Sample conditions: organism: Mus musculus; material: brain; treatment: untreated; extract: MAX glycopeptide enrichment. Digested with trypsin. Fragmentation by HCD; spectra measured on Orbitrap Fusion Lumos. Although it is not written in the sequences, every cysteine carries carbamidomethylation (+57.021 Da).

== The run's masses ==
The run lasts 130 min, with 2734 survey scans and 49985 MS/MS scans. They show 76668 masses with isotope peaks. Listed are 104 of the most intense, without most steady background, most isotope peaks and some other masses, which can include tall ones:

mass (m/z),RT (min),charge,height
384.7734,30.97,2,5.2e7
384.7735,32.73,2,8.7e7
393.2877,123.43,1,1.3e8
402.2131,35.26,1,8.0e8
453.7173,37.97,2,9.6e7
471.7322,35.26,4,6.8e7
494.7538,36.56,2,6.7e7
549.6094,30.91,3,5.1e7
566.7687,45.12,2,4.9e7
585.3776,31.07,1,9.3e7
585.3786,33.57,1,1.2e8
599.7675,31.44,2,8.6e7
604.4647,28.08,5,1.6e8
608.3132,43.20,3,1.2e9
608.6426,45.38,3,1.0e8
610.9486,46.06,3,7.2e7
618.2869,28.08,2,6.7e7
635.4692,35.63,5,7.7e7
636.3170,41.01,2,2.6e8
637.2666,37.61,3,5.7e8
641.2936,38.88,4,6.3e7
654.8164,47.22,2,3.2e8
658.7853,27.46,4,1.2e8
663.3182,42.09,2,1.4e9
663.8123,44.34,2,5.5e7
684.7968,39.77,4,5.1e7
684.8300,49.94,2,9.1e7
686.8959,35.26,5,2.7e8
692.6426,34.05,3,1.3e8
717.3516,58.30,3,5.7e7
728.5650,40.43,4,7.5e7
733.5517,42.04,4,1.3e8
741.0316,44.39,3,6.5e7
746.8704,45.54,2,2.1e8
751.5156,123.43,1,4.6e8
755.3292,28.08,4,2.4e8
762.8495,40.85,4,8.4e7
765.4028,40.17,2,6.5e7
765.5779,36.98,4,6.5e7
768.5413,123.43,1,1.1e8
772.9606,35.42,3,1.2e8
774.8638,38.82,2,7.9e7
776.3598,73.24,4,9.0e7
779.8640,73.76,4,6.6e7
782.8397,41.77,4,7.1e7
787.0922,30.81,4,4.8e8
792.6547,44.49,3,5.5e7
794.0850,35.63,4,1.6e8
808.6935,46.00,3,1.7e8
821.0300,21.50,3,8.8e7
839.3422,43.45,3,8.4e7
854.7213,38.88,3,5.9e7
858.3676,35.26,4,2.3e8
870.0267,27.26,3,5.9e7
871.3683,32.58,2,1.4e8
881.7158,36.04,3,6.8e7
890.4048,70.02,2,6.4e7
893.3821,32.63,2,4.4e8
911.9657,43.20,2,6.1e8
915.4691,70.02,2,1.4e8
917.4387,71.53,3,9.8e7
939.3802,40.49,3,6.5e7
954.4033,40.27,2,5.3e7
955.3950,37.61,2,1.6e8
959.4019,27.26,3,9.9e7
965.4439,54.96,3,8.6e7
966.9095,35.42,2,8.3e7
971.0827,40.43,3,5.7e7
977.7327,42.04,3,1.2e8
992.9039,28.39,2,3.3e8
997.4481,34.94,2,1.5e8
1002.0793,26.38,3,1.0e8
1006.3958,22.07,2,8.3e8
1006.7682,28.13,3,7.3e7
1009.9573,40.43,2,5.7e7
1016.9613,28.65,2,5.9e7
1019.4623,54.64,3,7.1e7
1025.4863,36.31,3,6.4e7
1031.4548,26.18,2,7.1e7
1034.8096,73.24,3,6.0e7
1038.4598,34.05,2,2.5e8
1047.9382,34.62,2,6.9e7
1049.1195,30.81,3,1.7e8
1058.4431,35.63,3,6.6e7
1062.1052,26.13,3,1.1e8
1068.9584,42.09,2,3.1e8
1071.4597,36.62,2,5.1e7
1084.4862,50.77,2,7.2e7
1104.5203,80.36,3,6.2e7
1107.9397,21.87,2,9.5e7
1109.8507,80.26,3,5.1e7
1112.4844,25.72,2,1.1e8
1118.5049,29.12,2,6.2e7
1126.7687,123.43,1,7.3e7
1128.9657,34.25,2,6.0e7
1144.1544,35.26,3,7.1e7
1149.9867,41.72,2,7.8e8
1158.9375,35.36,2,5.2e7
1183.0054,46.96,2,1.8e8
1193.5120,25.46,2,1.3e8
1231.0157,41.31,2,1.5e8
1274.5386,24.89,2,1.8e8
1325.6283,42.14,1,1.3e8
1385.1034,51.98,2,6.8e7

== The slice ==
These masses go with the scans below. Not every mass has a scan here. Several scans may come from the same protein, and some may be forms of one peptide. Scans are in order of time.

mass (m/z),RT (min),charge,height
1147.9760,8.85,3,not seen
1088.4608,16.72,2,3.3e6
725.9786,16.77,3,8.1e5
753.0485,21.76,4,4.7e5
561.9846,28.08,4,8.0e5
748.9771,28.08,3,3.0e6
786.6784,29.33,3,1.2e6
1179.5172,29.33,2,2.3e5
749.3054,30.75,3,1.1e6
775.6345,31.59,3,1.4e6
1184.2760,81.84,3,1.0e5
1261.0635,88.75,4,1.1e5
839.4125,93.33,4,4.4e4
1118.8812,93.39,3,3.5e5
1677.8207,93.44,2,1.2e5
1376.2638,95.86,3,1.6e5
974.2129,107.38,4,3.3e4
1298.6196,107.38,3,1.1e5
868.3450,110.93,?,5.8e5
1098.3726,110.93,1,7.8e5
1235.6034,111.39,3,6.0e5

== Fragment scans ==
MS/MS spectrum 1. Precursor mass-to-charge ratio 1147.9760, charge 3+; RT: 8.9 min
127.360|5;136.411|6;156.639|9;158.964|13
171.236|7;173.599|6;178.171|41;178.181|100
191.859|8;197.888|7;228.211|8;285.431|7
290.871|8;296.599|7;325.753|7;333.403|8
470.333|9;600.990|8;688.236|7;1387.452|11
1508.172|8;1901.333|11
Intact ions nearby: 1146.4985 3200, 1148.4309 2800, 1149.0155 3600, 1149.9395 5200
Peptide: unassigned

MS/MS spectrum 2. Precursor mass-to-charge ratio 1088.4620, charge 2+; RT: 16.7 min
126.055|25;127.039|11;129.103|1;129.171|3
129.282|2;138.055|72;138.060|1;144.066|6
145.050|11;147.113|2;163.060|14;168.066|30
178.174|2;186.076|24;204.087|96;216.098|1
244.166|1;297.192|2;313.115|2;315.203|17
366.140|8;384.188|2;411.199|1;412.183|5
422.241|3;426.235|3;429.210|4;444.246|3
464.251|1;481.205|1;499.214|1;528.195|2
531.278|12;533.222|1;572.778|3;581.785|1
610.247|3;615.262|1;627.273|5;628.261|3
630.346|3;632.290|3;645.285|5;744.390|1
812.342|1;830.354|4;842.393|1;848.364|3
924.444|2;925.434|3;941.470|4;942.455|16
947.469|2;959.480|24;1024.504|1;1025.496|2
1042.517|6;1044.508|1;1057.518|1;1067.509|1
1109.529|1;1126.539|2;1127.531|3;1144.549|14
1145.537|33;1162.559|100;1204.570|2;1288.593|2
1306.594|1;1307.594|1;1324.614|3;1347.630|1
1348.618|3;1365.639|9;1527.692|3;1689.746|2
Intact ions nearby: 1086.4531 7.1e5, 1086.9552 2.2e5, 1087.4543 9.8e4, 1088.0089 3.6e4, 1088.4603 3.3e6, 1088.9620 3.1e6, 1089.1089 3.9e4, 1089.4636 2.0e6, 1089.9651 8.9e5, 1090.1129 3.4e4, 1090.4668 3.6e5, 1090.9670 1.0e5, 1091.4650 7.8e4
Peptide: QSN[+1216.4229]VSEPAK
Confidence in the match: probable, 90%
Lower-ranked matches: none in contention
Protein: Apolipoprotein D (Apod, P51910)
Fragment ions: 129.10 y1-18, 138.06 oxonium HexNAc fragment, 144.07 oxonium HexNAc fragment, 147.11 y1, 168.07 oxonium HexNAc-2H2O, 186.08 oxonium HexNAc-H2O, 204.09 oxonium HexNAc, 216.10 b2, 297.19 y3-18, 313.12 b3-17, 315.20 y3, 366.14 oxonium HexHexNAc, 411.20 b4-18, 412.18 b4-17, 426.24 y4-18, 429.21 b4, 444.25 y4, 499.21 b5-17, 528.20 oxonium Hex2HexNAc, 531.28 y5, 581.79 Y1^2, 627.27 b6-18, 628.26 b6-17, 630.35 y6, 645.29 b6, 744.39 y7, 959.48 Y0, 1162.56 Y1, 1365.64 Y2, 1527.69 Y3, 1689.75 Y4

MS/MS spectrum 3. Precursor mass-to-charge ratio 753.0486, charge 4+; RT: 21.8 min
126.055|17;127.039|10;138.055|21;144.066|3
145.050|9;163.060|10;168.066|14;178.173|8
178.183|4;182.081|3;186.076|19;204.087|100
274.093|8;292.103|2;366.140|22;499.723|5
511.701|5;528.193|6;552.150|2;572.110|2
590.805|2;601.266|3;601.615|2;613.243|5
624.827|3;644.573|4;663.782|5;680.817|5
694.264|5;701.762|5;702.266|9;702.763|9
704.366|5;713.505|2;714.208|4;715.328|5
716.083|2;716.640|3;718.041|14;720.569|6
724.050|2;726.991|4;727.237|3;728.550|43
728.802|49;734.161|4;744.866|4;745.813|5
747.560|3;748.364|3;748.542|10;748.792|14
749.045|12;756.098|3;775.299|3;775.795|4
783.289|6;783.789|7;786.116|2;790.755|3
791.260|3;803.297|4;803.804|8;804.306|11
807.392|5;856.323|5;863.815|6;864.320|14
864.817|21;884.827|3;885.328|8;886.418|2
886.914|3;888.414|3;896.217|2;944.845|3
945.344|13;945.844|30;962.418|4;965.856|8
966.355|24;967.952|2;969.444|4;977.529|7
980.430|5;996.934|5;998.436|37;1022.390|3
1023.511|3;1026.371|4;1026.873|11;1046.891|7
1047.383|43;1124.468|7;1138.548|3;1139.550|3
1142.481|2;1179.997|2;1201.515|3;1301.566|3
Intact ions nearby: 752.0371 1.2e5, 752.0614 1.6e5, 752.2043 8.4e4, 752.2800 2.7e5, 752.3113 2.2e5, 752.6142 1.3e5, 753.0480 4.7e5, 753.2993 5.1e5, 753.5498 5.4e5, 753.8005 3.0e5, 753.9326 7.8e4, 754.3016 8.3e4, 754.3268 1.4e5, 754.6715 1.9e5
Peptide: no reliable match

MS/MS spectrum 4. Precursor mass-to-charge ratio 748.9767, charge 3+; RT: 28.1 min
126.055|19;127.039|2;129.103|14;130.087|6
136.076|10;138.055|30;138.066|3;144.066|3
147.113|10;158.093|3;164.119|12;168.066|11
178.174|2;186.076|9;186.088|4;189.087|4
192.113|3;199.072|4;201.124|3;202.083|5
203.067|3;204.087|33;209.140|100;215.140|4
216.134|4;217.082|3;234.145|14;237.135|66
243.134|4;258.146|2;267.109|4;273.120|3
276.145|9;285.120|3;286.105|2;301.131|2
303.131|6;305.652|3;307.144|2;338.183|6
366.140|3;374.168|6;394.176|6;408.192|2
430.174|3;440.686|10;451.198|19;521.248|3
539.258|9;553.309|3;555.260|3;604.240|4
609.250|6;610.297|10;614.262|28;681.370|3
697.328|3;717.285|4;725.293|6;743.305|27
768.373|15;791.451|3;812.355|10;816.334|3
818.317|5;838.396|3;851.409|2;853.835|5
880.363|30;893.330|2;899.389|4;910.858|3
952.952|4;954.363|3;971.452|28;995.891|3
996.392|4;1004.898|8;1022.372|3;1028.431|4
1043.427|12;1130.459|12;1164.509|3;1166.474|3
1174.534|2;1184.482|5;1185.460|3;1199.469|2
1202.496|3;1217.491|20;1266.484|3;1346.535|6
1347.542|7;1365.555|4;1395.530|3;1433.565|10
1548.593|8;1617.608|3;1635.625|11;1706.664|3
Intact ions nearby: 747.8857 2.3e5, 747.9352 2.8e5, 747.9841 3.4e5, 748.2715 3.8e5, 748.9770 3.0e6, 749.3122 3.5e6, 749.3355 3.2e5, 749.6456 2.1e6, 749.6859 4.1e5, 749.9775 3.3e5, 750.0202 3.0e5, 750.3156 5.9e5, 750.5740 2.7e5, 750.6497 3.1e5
Peptide: HVTSNASDSESSYHEYGCSK
Confidence in the match: secure, 99%
Lower-ranked matches: none in contention
Protein: a variant or close relative of Isoform 2 of Disks large homolog 1 (Dlg1, Q811D0-2)
Fragment ions: 129.10 y1-18, 130.09 y1-17, 136.08 Imm-Y, 147.11 y1, 158.09 NA-28 internal, 186.09 NA internal, 189.09 TS internal, 199.07 SE-18 internal, 201.12 VT internal, 202.08 SN internal, 203.07 SD internal, 209.14 a2, 216.13 y2-18, 217.08 SE internal, 234.15 y2, 237.14 b2, 267.11 HE internal, 273.12 SNA internal, 285.12 TSN-18 internal, 301.13 YH internal, 303.13 TSN internal, 305.65 b6^2, 338.18 b3, 374.17 TSNA internal, 394.18 y3, 430.17 YHE internal, 440.69 y7^2, 451.20 y4, 521.25 b5-18, 539.26 b5, 609.25 y10^2, 610.30 b6, 614.26 y5, 697.33 b7, 717.29 y12^2, 725.29 y6-18, 743.31 y6, 812.36 b8, 816.33 b15^2, 818.32 y14^2, 853.84 y15^2, 880.36 y7, 899.39 b9, 910.86 y16^2, 995.89 y18-18^2, 996.39 y18-17^2, 1004.90 y18^2, 1028.43 b10, 1043.43 y8, 1130.46 y9, 1184.48 b12-18, 1185.46 b12-17, 1202.50 b12, 1217.49 y10, 1346.54 y11, 1347.54 b13-18, 1365.56 b13, 1433.57 y12, 1548.59 y13, 1617.61 y14-18, 1635.63 y14, 1706.66 y15

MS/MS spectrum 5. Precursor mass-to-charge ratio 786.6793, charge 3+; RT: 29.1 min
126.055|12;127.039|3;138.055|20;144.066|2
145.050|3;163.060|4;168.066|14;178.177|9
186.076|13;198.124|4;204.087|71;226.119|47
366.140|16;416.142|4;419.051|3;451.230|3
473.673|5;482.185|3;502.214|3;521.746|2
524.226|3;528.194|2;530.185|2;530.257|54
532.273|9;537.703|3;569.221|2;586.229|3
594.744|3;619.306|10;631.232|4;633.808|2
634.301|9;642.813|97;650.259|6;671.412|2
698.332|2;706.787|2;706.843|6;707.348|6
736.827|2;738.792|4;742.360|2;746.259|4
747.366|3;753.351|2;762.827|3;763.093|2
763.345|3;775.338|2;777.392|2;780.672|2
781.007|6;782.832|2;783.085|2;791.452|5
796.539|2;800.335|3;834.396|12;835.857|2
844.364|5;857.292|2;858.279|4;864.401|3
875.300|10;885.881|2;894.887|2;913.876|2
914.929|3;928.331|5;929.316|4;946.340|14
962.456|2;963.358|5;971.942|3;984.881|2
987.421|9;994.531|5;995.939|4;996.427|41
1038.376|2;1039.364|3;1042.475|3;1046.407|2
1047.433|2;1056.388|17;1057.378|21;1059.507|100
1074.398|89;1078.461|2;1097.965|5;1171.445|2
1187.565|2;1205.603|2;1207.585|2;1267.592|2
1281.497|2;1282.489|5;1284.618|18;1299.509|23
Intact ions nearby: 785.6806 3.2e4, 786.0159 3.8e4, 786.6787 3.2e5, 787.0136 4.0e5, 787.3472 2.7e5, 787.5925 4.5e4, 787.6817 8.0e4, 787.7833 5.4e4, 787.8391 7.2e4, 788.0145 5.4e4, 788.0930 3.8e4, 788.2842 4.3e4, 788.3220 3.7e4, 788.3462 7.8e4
Peptide: DGGGENTDEAQPQPQSQSPSSNK
Confidence in the match: secure, 99%
Lower-ranked matches: none in contention
Protein: Serine/threonine-protein phosphatase 2A 56 kDa regulatory subunit (Ppp2r5d, Q7TNL5)
Fragment ions: 198.12 QP-28 internal, 226.12 QP internal, 416.14 b5, 451.23 QPQP internal, 521.75 y10-17^2, 530.19 b6, 530.26 y10^2, 532.27 y5, 619.31 y6, 631.23 b7, 633.81 y12-18^2, 634.30 y12-17^2, 642.81 y12^2, 698.33 y13-17^2, 706.84 y13^2, 707.35 y13^2 M+1, 742.36 y14^2, 746.26 b8, 747.37 y7, 780.67 p-18^3, 781.01 p-17^3, 834.40 y8, 857.29 b9-18, 858.28 b9-17, 864.40 y16^2, 875.30 b9, 928.33 b10-18, 929.32 b10-17, 946.34 b10, 962.46 y9, 971.94 y18^2, 1042.48 y10-17, 1046.41 a11, 1056.39 b11-18, 1057.38 b11-17, 1059.51 y10, 1074.40 b11, 1171.45 b12, 1187.57 y11, 1267.59 y12-17, 1281.50 b13-18, 1282.49 b13-17, 1284.62 y12, 1299.51 b13

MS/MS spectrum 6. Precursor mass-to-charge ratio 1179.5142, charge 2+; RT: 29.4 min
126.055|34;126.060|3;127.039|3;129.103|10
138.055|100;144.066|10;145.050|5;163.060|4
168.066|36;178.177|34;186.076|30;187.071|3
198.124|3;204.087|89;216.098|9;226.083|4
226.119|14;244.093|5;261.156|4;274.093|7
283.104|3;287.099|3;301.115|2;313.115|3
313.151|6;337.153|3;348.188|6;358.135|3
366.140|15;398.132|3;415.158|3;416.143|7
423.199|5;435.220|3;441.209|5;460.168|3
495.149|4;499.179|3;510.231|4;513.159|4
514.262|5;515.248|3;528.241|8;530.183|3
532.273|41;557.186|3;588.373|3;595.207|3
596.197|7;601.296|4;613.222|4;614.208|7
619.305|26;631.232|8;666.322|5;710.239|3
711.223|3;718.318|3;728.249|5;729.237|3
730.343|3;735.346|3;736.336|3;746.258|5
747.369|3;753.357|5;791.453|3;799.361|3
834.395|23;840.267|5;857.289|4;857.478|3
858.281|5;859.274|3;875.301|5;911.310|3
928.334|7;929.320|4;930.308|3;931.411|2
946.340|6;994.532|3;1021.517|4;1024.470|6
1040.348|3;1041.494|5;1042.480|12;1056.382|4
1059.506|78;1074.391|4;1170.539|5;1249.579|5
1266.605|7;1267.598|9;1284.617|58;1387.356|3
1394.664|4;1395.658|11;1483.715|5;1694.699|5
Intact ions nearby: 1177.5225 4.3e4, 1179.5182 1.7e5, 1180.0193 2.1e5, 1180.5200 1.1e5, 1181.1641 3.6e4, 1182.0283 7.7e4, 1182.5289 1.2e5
Same neutral mass as scan 5, in a different charge state and at about the same time. The peaks in common include scan 5's b10, b11, y5, y6, y7, y8, y10 and y12.
Peptide: DGGGENTDEAQPQPQSQSPSSNK
Confidence in the match: secure, 99%
Lower-ranked matches: none in contention
Protein: Serine/threonine-protein phosphatase 2A 56 kDa regulatory subunit (Ppp2r5d, Q7TNL5)
Fragment ions: 129.10 y1-18, 187.07 GE internal, 198.12 QP-28 internal, 216.10 NT internal, 226.08 EN-18 internal, 226.12 QP internal, 244.09 EN internal, 261.16 y2, 283.10 GEN-18 internal, 287.10 b4, 301.12 GEN internal, 313.15 PQS internal, 348.19 y3, 358.14 GGEN internal, 398.13 b5-18, 416.14 b5, 435.22 y4, 441.21 QPQS internal, 460.17 ENTD internal, 513.16 b6-17, 514.26 y5-18, 515.25 y5-17, 528.24 PQSQS internal, 530.18 b6, 532.27 y5, 601.30 y6-18, 613.22 b7-18, 614.21 b7-17, 619.31 y6, 631.23 b7, 666.32 PQPQSQ internal, 728.25 b8-18, 729.24 b8-17, 730.34 y7-17, 746.26 b8, 747.37 y7, 834.40 y8, 857.29 b9-18, 858.28 b9-17, 875.30 b9, 928.33 b10-18, 929.32 b10-17, 946.34 b10, 1041.49 y10-18, 1042.48 y10-17, 1056.38 b11-18, 1059.51 y10, 1074.39 b11, 1170.54 y11-17, 1266.61 y12-18, 1267.60 y12-17, 1284.62 y12, 1394.66 y13-18, 1395.66 y13-17, 1483.72 y14

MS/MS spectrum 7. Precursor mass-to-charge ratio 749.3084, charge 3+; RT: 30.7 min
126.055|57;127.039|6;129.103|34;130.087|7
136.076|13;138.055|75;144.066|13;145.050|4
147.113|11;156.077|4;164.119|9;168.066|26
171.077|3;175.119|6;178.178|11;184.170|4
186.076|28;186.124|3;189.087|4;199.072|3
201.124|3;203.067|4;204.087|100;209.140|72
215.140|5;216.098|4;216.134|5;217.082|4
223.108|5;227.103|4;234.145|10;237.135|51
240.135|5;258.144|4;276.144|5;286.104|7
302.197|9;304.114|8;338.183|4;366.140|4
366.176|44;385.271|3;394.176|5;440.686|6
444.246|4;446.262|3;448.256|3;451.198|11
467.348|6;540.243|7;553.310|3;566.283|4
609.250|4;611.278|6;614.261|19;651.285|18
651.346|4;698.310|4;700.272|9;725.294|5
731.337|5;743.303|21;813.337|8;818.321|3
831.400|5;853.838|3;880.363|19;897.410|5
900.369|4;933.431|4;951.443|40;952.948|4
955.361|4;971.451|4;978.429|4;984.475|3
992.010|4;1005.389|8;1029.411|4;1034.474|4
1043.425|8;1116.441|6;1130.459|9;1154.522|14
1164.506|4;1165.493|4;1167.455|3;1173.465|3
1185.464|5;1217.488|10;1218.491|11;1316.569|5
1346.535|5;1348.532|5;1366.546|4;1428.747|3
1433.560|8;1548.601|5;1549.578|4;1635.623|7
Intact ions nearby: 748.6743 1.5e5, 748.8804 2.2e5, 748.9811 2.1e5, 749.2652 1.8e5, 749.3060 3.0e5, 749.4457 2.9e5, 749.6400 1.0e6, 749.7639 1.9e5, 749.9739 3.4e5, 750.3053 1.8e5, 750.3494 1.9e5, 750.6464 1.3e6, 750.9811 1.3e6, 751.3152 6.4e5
Compared with scan 4, the neutral mass is about 1.00 Da heavier. Shared peaks include scan 4's y10, y10^2, y11, y12, y13, y14, y14^2 and y15^2. Moved by the same mass: scan 4's b5 to 540.24, b6 to 611.28, b7 to 698.31, b8 to 813.34, b9 to 900.37.
Peptide: HVTSN[+0.9840]ASDSESSYHEYGCSK
Confidence in the match: probable, 95%
Lower-ranked matches: none in contention
Protein: a variant or close relative of Isoform 2 of Disks large homolog 1 (Dlg1, Q811D0-2)
Fragment ions: 129.10 y1-18, 130.09 y1-17, 136.08 Imm-Y, 147.11 y1, 209.14 a2, 216.13 y2-18, 234.15 y2, 237.14 b2, 286.10 TSN[+0.9840]-18 internal, 304.11 TSN[+0.9840] internal, 338.18 b3, 394.18 y3, 440.69 y7^2, 451.20 y4, 540.24 b5, 609.25 y10^2, 611.28 b6, 614.26 y5, 698.31 b7, 725.29 y6-18, 743.30 y6, 813.34 b8, 818.32 y14^2, 853.84 y15^2, 880.36 y7, 900.37 b9, 1005.39 y18^2, 1029.41 b10, 1043.43 y8, 1116.44 b11, 1130.46 y9, 1185.46 b12-18, 1217.49 y10, 1218.49 y10 M+1, 1346.54 y11, 1348.53 b13-18, 1366.55 b13, 1433.56 y12, 1548.60 y13, 1635.62 y14

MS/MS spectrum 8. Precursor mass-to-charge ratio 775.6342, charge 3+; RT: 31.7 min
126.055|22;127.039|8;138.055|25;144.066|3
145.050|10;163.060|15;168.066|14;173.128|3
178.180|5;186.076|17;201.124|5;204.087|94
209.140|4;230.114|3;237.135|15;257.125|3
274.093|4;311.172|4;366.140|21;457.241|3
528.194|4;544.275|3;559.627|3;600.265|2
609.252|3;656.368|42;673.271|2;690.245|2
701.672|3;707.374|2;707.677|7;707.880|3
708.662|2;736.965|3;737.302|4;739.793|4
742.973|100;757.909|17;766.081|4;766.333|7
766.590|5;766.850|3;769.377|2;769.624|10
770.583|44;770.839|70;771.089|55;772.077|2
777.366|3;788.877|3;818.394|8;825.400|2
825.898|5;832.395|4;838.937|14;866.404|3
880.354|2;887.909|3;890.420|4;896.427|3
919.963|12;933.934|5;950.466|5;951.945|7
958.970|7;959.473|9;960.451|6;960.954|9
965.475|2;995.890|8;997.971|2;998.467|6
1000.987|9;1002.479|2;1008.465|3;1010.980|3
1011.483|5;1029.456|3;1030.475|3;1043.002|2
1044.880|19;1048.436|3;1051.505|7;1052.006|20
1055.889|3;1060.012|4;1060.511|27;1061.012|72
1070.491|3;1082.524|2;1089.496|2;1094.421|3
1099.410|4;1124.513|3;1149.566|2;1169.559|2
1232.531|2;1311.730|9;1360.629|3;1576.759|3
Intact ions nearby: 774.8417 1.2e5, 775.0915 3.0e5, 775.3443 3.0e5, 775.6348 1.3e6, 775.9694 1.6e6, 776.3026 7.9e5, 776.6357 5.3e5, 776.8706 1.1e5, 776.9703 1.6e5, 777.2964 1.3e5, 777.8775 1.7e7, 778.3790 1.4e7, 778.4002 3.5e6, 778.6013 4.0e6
Peptide: not identified

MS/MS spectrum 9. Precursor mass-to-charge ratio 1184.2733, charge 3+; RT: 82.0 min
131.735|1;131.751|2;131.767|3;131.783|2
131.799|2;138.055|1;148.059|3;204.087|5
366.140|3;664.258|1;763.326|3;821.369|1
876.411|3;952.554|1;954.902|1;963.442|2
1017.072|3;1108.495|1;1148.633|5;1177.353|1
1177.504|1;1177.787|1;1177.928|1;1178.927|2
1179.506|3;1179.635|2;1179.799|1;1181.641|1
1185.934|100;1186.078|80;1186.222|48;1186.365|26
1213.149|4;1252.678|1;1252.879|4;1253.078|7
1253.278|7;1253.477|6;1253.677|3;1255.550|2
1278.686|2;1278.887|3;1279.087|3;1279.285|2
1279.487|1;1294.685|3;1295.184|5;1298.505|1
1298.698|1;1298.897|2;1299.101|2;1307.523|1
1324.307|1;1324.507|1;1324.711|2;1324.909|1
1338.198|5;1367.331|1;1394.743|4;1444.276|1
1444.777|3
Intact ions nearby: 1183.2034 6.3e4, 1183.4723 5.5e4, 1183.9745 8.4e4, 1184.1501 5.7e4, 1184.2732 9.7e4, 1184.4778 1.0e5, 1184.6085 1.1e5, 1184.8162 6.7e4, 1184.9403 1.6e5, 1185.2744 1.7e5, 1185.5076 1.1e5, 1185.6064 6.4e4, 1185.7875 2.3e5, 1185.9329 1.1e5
Peptide: GGQEEYVLSYEPVNQQEVNYTRPVIILGPMK
Confidence in the match: uncertain, 60%
Lower-ranked matches: none in contention
Protein: a variant or close relative of Isoform 2 of Disks large homolog 1 (Dlg1, Q811D0-2), if the peptide is right
Fragment ions: 664.26 b6, 763.33 b7, 876.41 b8, 963.44 b9, 1108.50 b10-18, 1148.63 y20^2, 1213.15 y21^2, 1255.55 b11, 1294.69 y22^2, 1295.18 y22^2 M+1, 1338.20 y23^2, 1394.74 y24^2, 1444.28 y25^2, 1444.78 y25^2 M+1

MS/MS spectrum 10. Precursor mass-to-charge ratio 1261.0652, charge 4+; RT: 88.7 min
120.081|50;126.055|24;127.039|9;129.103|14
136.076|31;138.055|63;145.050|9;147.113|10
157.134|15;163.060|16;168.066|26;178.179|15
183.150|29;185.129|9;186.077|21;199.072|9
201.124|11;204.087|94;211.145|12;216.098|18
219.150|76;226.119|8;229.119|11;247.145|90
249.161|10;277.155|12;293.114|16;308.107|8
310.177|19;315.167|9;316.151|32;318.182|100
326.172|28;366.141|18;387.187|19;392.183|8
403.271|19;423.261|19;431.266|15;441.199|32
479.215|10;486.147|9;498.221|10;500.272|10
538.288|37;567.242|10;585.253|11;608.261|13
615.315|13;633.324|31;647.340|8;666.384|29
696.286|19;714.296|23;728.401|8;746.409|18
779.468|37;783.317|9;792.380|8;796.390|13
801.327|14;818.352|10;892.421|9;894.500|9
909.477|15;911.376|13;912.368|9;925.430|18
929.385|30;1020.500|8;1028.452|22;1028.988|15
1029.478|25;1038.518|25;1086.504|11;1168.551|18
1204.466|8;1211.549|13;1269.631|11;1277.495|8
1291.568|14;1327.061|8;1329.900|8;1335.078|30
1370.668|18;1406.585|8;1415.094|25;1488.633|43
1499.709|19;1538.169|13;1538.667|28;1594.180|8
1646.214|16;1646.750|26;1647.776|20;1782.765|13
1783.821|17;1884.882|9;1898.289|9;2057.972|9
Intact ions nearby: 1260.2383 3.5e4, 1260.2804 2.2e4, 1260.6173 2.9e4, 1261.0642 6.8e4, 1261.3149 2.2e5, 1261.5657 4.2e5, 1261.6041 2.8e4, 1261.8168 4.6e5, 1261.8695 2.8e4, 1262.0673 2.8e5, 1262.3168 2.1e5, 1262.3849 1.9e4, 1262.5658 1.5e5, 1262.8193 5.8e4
Peptide: FVAISDLYEPIDDGSESQVFCSCSYDATTHFETTCNDIKDIYK
Confidence in the match: probable, 90%
Lower-ranked matches: none in contention
Fragment ions: 120.08 Imm-F, 129.10 y1-18, 136.08 Imm-Y, 147.11 y1, 157.13 AI-28 internal, 183.15 PI-28 internal, 185.13 AI internal, 201.12 IS internal, 211.15 PI internal, 216.10 SQ internal, 219.15 a2, 229.12 DL internal, 247.15 b2, 249.16 LY-28 internal, 277.16 LY internal, 293.11 YE internal, 308.11 FC internal, 310.18 y2, 315.17 SQV internal, 316.15 ISD internal, 318.18 b3, 326.17 PID internal, 387.19 AISD internal, 392.18 DLY internal, 403.27 a4, 423.26 y3, 431.27 b4, 441.20 PIDD internal, 479.22 SDLY internal, 498.22 PIDDG internal, 538.29 y4, 585.25 PIDDGS internal, 615.32 b6-18, 633.32 b6, 666.38 y5, 728.40 b7-18, 746.41 b7, 779.47 y6, 892.42 y14^2, 894.50 y7, 909.48 b8, 1020.50 b9-18, 1028.99 y17^2, 1038.52 b9, 1086.50 y18^2, 1211.55 y20^2, 1291.57 y21^2, 1335.08 y22^2, 1370.67 y11, 1406.59 y23-17^2, 1415.09 y23^2, 1488.63 y24^2, 1499.71 y12, 1538.17 y25^2, 1538.67 y25^2 M+1, 1783.82 y14, 1884.88 y15

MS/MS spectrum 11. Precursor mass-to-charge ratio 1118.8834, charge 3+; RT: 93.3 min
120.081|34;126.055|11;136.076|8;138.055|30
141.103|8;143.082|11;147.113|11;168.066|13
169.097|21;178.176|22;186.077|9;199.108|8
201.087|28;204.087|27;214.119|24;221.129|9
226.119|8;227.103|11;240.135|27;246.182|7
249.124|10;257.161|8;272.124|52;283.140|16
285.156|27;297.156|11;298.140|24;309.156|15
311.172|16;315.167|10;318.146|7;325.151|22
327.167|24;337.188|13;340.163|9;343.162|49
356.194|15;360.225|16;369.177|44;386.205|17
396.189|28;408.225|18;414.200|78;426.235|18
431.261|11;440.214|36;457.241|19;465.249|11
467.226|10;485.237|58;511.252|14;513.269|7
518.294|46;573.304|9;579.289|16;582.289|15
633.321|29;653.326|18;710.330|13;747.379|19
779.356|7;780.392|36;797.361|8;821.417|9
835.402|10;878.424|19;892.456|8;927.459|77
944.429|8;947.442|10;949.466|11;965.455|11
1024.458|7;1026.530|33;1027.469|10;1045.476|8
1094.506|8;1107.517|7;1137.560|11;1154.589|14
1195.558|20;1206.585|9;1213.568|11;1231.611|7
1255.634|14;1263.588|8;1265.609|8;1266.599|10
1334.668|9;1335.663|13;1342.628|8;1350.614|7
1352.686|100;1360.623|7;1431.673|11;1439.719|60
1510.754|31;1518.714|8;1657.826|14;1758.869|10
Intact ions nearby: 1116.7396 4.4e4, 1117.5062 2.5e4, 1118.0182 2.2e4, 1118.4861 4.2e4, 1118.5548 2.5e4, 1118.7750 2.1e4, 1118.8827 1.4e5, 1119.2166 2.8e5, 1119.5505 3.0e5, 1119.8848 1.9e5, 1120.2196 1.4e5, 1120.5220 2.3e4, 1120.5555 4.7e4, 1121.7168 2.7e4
Peptide: AEAAAAPAPAAGPGQMSFTFASPTQVFFDSANVK
Confidence in the match: secure, 99%
Lower-ranked matches: none in contention
Protein: ATP synthase F(1) complex subunit delta, mitochondrial (Atp5f1d, Q9D3D9)
Fragment ions: 120.08 Imm-F, 141.10 AP-28 internal, 143.08 AA internal, 147.11 y1, 169.10 AP internal, 199.11 PT internal, 201.09 b2, 214.12 NV internal, 221.13 FT-28 internal, 226.12 AGP internal, 240.14 AAP internal, 246.18 y2, 249.12 FT internal, 272.12 b3, 283.14 PGQ internal, 285.16 ANV internal, 297.16 PAAG internal, 309.16 PTQ-18 internal, 311.17 AAAP internal, 315.17 a4, 325.15 b4-18, 327.17 PTQ internal, 337.19 APAP internal, 340.16 GPGQ internal, 343.16 b4, 360.23 y3, 386.21 a5, 396.19 b5-18, 408.23 PAPAA internal, 414.20 b5, 426.24 PTQV internal, 431.26 y4, 457.24 a6, 465.25 PAPAAG internal, 467.23 b6-18, 485.24 b6, 518.29 y5, 573.30 PTQVF internal, 582.29 b7, 633.32 y6, 653.33 b8, 780.39 y7, 821.42 b10, 892.46 b11, 927.46 y8, 949.47 b12, 1026.53 y9, 1137.56 y10-17, 1154.59 y10, 1231.61 b15, 1255.63 y11, 1334.67 y12-18, 1335.66 y12-17, 1352.69 y12, 1431.67 b17-18, 1439.72 y13, 1510.75 y14, 1657.83 y15, 1758.87 y16

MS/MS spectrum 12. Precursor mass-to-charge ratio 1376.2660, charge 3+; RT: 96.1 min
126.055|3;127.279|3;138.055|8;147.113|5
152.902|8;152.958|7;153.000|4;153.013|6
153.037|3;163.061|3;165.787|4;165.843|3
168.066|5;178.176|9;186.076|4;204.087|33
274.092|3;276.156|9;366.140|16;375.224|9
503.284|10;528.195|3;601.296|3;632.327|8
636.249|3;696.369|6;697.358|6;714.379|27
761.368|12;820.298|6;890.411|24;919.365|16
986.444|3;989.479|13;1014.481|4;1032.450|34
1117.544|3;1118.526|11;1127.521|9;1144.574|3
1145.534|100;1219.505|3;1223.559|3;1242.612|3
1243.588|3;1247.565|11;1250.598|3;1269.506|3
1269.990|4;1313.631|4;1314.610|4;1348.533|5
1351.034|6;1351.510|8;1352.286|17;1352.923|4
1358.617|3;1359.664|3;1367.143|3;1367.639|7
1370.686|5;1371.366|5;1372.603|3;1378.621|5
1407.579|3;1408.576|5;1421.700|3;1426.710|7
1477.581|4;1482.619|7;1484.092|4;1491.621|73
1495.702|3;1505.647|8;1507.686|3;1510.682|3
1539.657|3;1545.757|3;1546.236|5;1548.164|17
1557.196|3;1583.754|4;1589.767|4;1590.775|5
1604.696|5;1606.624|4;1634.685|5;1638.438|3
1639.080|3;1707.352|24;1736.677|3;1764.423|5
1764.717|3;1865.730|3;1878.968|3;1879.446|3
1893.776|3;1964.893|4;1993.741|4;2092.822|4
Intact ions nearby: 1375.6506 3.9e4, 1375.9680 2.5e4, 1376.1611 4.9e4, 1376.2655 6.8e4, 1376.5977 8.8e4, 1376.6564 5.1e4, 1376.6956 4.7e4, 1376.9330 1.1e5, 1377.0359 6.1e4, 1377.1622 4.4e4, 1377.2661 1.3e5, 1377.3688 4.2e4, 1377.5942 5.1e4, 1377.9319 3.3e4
Peptide: GMQAMDGEVLLPALYEEEEEEEEEEEEVEEEQVEK
Confidence in the match: secure, 99%
Lower-ranked matches: none in contention
Protein: Coiled-coil domain containing 136 (Ccdc136, E9QP94)
Fragment ions: 147.11 y1, 276.16 y2, 375.22 y3, 503.28 y4, 632.33 y5, 761.37 y6, 820.30 b8, 890.41 y7, 919.37 b9, 989.48 y8, 1032.45 b10, 1117.54 a11, 1118.53 y9, 1127.52 b11-18, 1145.53 b11, 1247.57 y10, 1269.51 y20^2, 1313.63 b13, 1351.03 y21^2, 1407.58 y22^2, 1426.71 b14, 1482.62 y24-18^2, 1491.62 y24^2, 1505.65 y12, 1539.66 y25-17^2, 1548.16 y25^2, 1589.77 b15, 1590.78 b15 M+1, 1604.70 y26^2, 1634.69 y13

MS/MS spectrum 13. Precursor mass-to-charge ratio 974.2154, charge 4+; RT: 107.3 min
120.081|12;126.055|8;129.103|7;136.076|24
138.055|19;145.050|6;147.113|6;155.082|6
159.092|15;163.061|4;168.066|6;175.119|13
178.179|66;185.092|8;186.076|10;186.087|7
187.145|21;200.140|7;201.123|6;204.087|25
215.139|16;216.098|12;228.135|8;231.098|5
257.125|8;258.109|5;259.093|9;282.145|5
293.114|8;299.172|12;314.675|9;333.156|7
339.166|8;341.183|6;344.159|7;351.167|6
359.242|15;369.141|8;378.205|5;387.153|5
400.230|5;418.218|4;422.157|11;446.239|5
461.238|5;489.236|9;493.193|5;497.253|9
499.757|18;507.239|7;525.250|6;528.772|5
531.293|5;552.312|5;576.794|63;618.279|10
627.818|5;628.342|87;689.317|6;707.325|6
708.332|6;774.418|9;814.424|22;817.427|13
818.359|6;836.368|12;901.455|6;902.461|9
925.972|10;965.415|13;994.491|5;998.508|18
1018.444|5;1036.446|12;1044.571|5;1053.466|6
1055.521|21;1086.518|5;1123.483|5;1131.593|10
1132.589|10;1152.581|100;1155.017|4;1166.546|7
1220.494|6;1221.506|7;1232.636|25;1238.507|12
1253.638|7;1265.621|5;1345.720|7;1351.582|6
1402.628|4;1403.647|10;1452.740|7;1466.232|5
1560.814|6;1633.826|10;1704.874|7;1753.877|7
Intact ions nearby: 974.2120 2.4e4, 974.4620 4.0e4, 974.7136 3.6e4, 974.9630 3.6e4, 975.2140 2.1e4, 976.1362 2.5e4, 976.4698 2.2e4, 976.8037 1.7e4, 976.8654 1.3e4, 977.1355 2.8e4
Peptide: TLYEEAEEASDISQQVANLAIS[+79.9663]PTTPGPSWPGDALR
Confidence in the match: probable, 95%
Lower-ranked matches: none in contention
Protein: Neurochondrin (Ncdn, Q9Z0E0)
Fragment ions: 136.08 Imm-Y, 155.08 PG internal, 159.09 Imm-W, 175.12 y1, 185.09 PS internal, 186.09 AN internal, 187.15 a2, 200.14 QV-28 internal, 201.12 IS internal, 215.14 b2, 216.10 SQ internal, 228.14 QV internal, 231.10 EE-28 internal, 257.13 QQ internal, 259.09 EE internal, 293.11 YE internal, 299.17 QVA internal, 314.68 y6^2, 339.17 PGPS internal, 344.16 SQQ internal, 359.24 y3, 378.21 b3, 422.16 YEE internal, 489.24 b4-18, 493.19 YEEA internal, 499.76 y9^2, 525.25 PGPSW internal, 531.29 y5, 576.79 y11^2, 618.28 b5-18, 628.34 y6, 689.32 b6-18, 707.33 b6, 814.42 y7, 817.43 y16-98^2, 818.36 b7-18, 836.37 b7, 901.46 y8, 965.42 b8, 998.51 y9, 1018.44 b9-18, 1036.45 b9, 1055.52 y10, 1123.48 b10, 1152.58 y11, 1220.49 b11-18, 1221.51 b11-18 M+1, 1238.51 b11, 1253.64 y12, 1351.58 b12, 1633.83 y16-98, 1704.87 y17-98

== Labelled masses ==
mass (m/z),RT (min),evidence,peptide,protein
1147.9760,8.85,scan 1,not assigned,-
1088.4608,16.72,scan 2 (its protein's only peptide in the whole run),QSN[+1216.4229]VSEPAK,Apod (rests on one peptide)
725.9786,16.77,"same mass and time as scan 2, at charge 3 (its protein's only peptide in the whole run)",QSN[+1216.4229]VSEPAK,Apod (rests on one peptide)
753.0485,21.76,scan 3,not assigned,-
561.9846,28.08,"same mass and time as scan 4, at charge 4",HVTSNASDSESSYHEYGCSK,a variant or close relative of Dlg1
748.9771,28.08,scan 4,HVTSNASDSESSYHEYGCSK,a variant or close relative of Dlg1
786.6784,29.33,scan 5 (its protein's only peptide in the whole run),DGGGENTDEAQPQPQSQSPSSNK,Ppp2r5d (rests on one peptide)
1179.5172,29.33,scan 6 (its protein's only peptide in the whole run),DGGGENTDEAQPQPQSQSPSSNK,Ppp2r5d (rests on one peptide)
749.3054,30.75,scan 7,HVTSN[+0.9840]ASDSESSYHEYGCSK,a variant or close relative of Dlg1
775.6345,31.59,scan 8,not assigned,-
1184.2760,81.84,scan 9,GGQEEYVLSYEPVNQQEVNYTRPVIILGPMK (uncertain),"a variant or close relative of Dlg1, if the peptide is right"
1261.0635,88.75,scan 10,FVAISDLYEPIDDGSESQVFCSCSYDATTHFETTCNDIKDIYK,-
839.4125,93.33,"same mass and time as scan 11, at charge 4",AEAAAAPAPAAGPGQMSFTFASPTQVFFDSANVK,Atp5f1d
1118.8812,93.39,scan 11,AEAAAAPAPAAGPGQMSFTFASPTQVFFDSANVK,Atp5f1d
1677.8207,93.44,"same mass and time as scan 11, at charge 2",AEAAAAPAPAAGPGQMSFTFASPTQVFFDSANVK,Atp5f1d
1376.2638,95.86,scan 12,GMQAMDGEVLLPALYEEEEEEEEEEEEVEEEQVEK,Ccdc136
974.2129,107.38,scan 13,TLYEEAEEASDISQQVANLAIS[+79.9663]PTTPGPSWPGDALR,Ncdn
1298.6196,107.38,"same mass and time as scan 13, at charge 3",TLYEEAEEASDISQQVANLAIS[+79.9663]PTTPGPSWPGDALR,Ncdn
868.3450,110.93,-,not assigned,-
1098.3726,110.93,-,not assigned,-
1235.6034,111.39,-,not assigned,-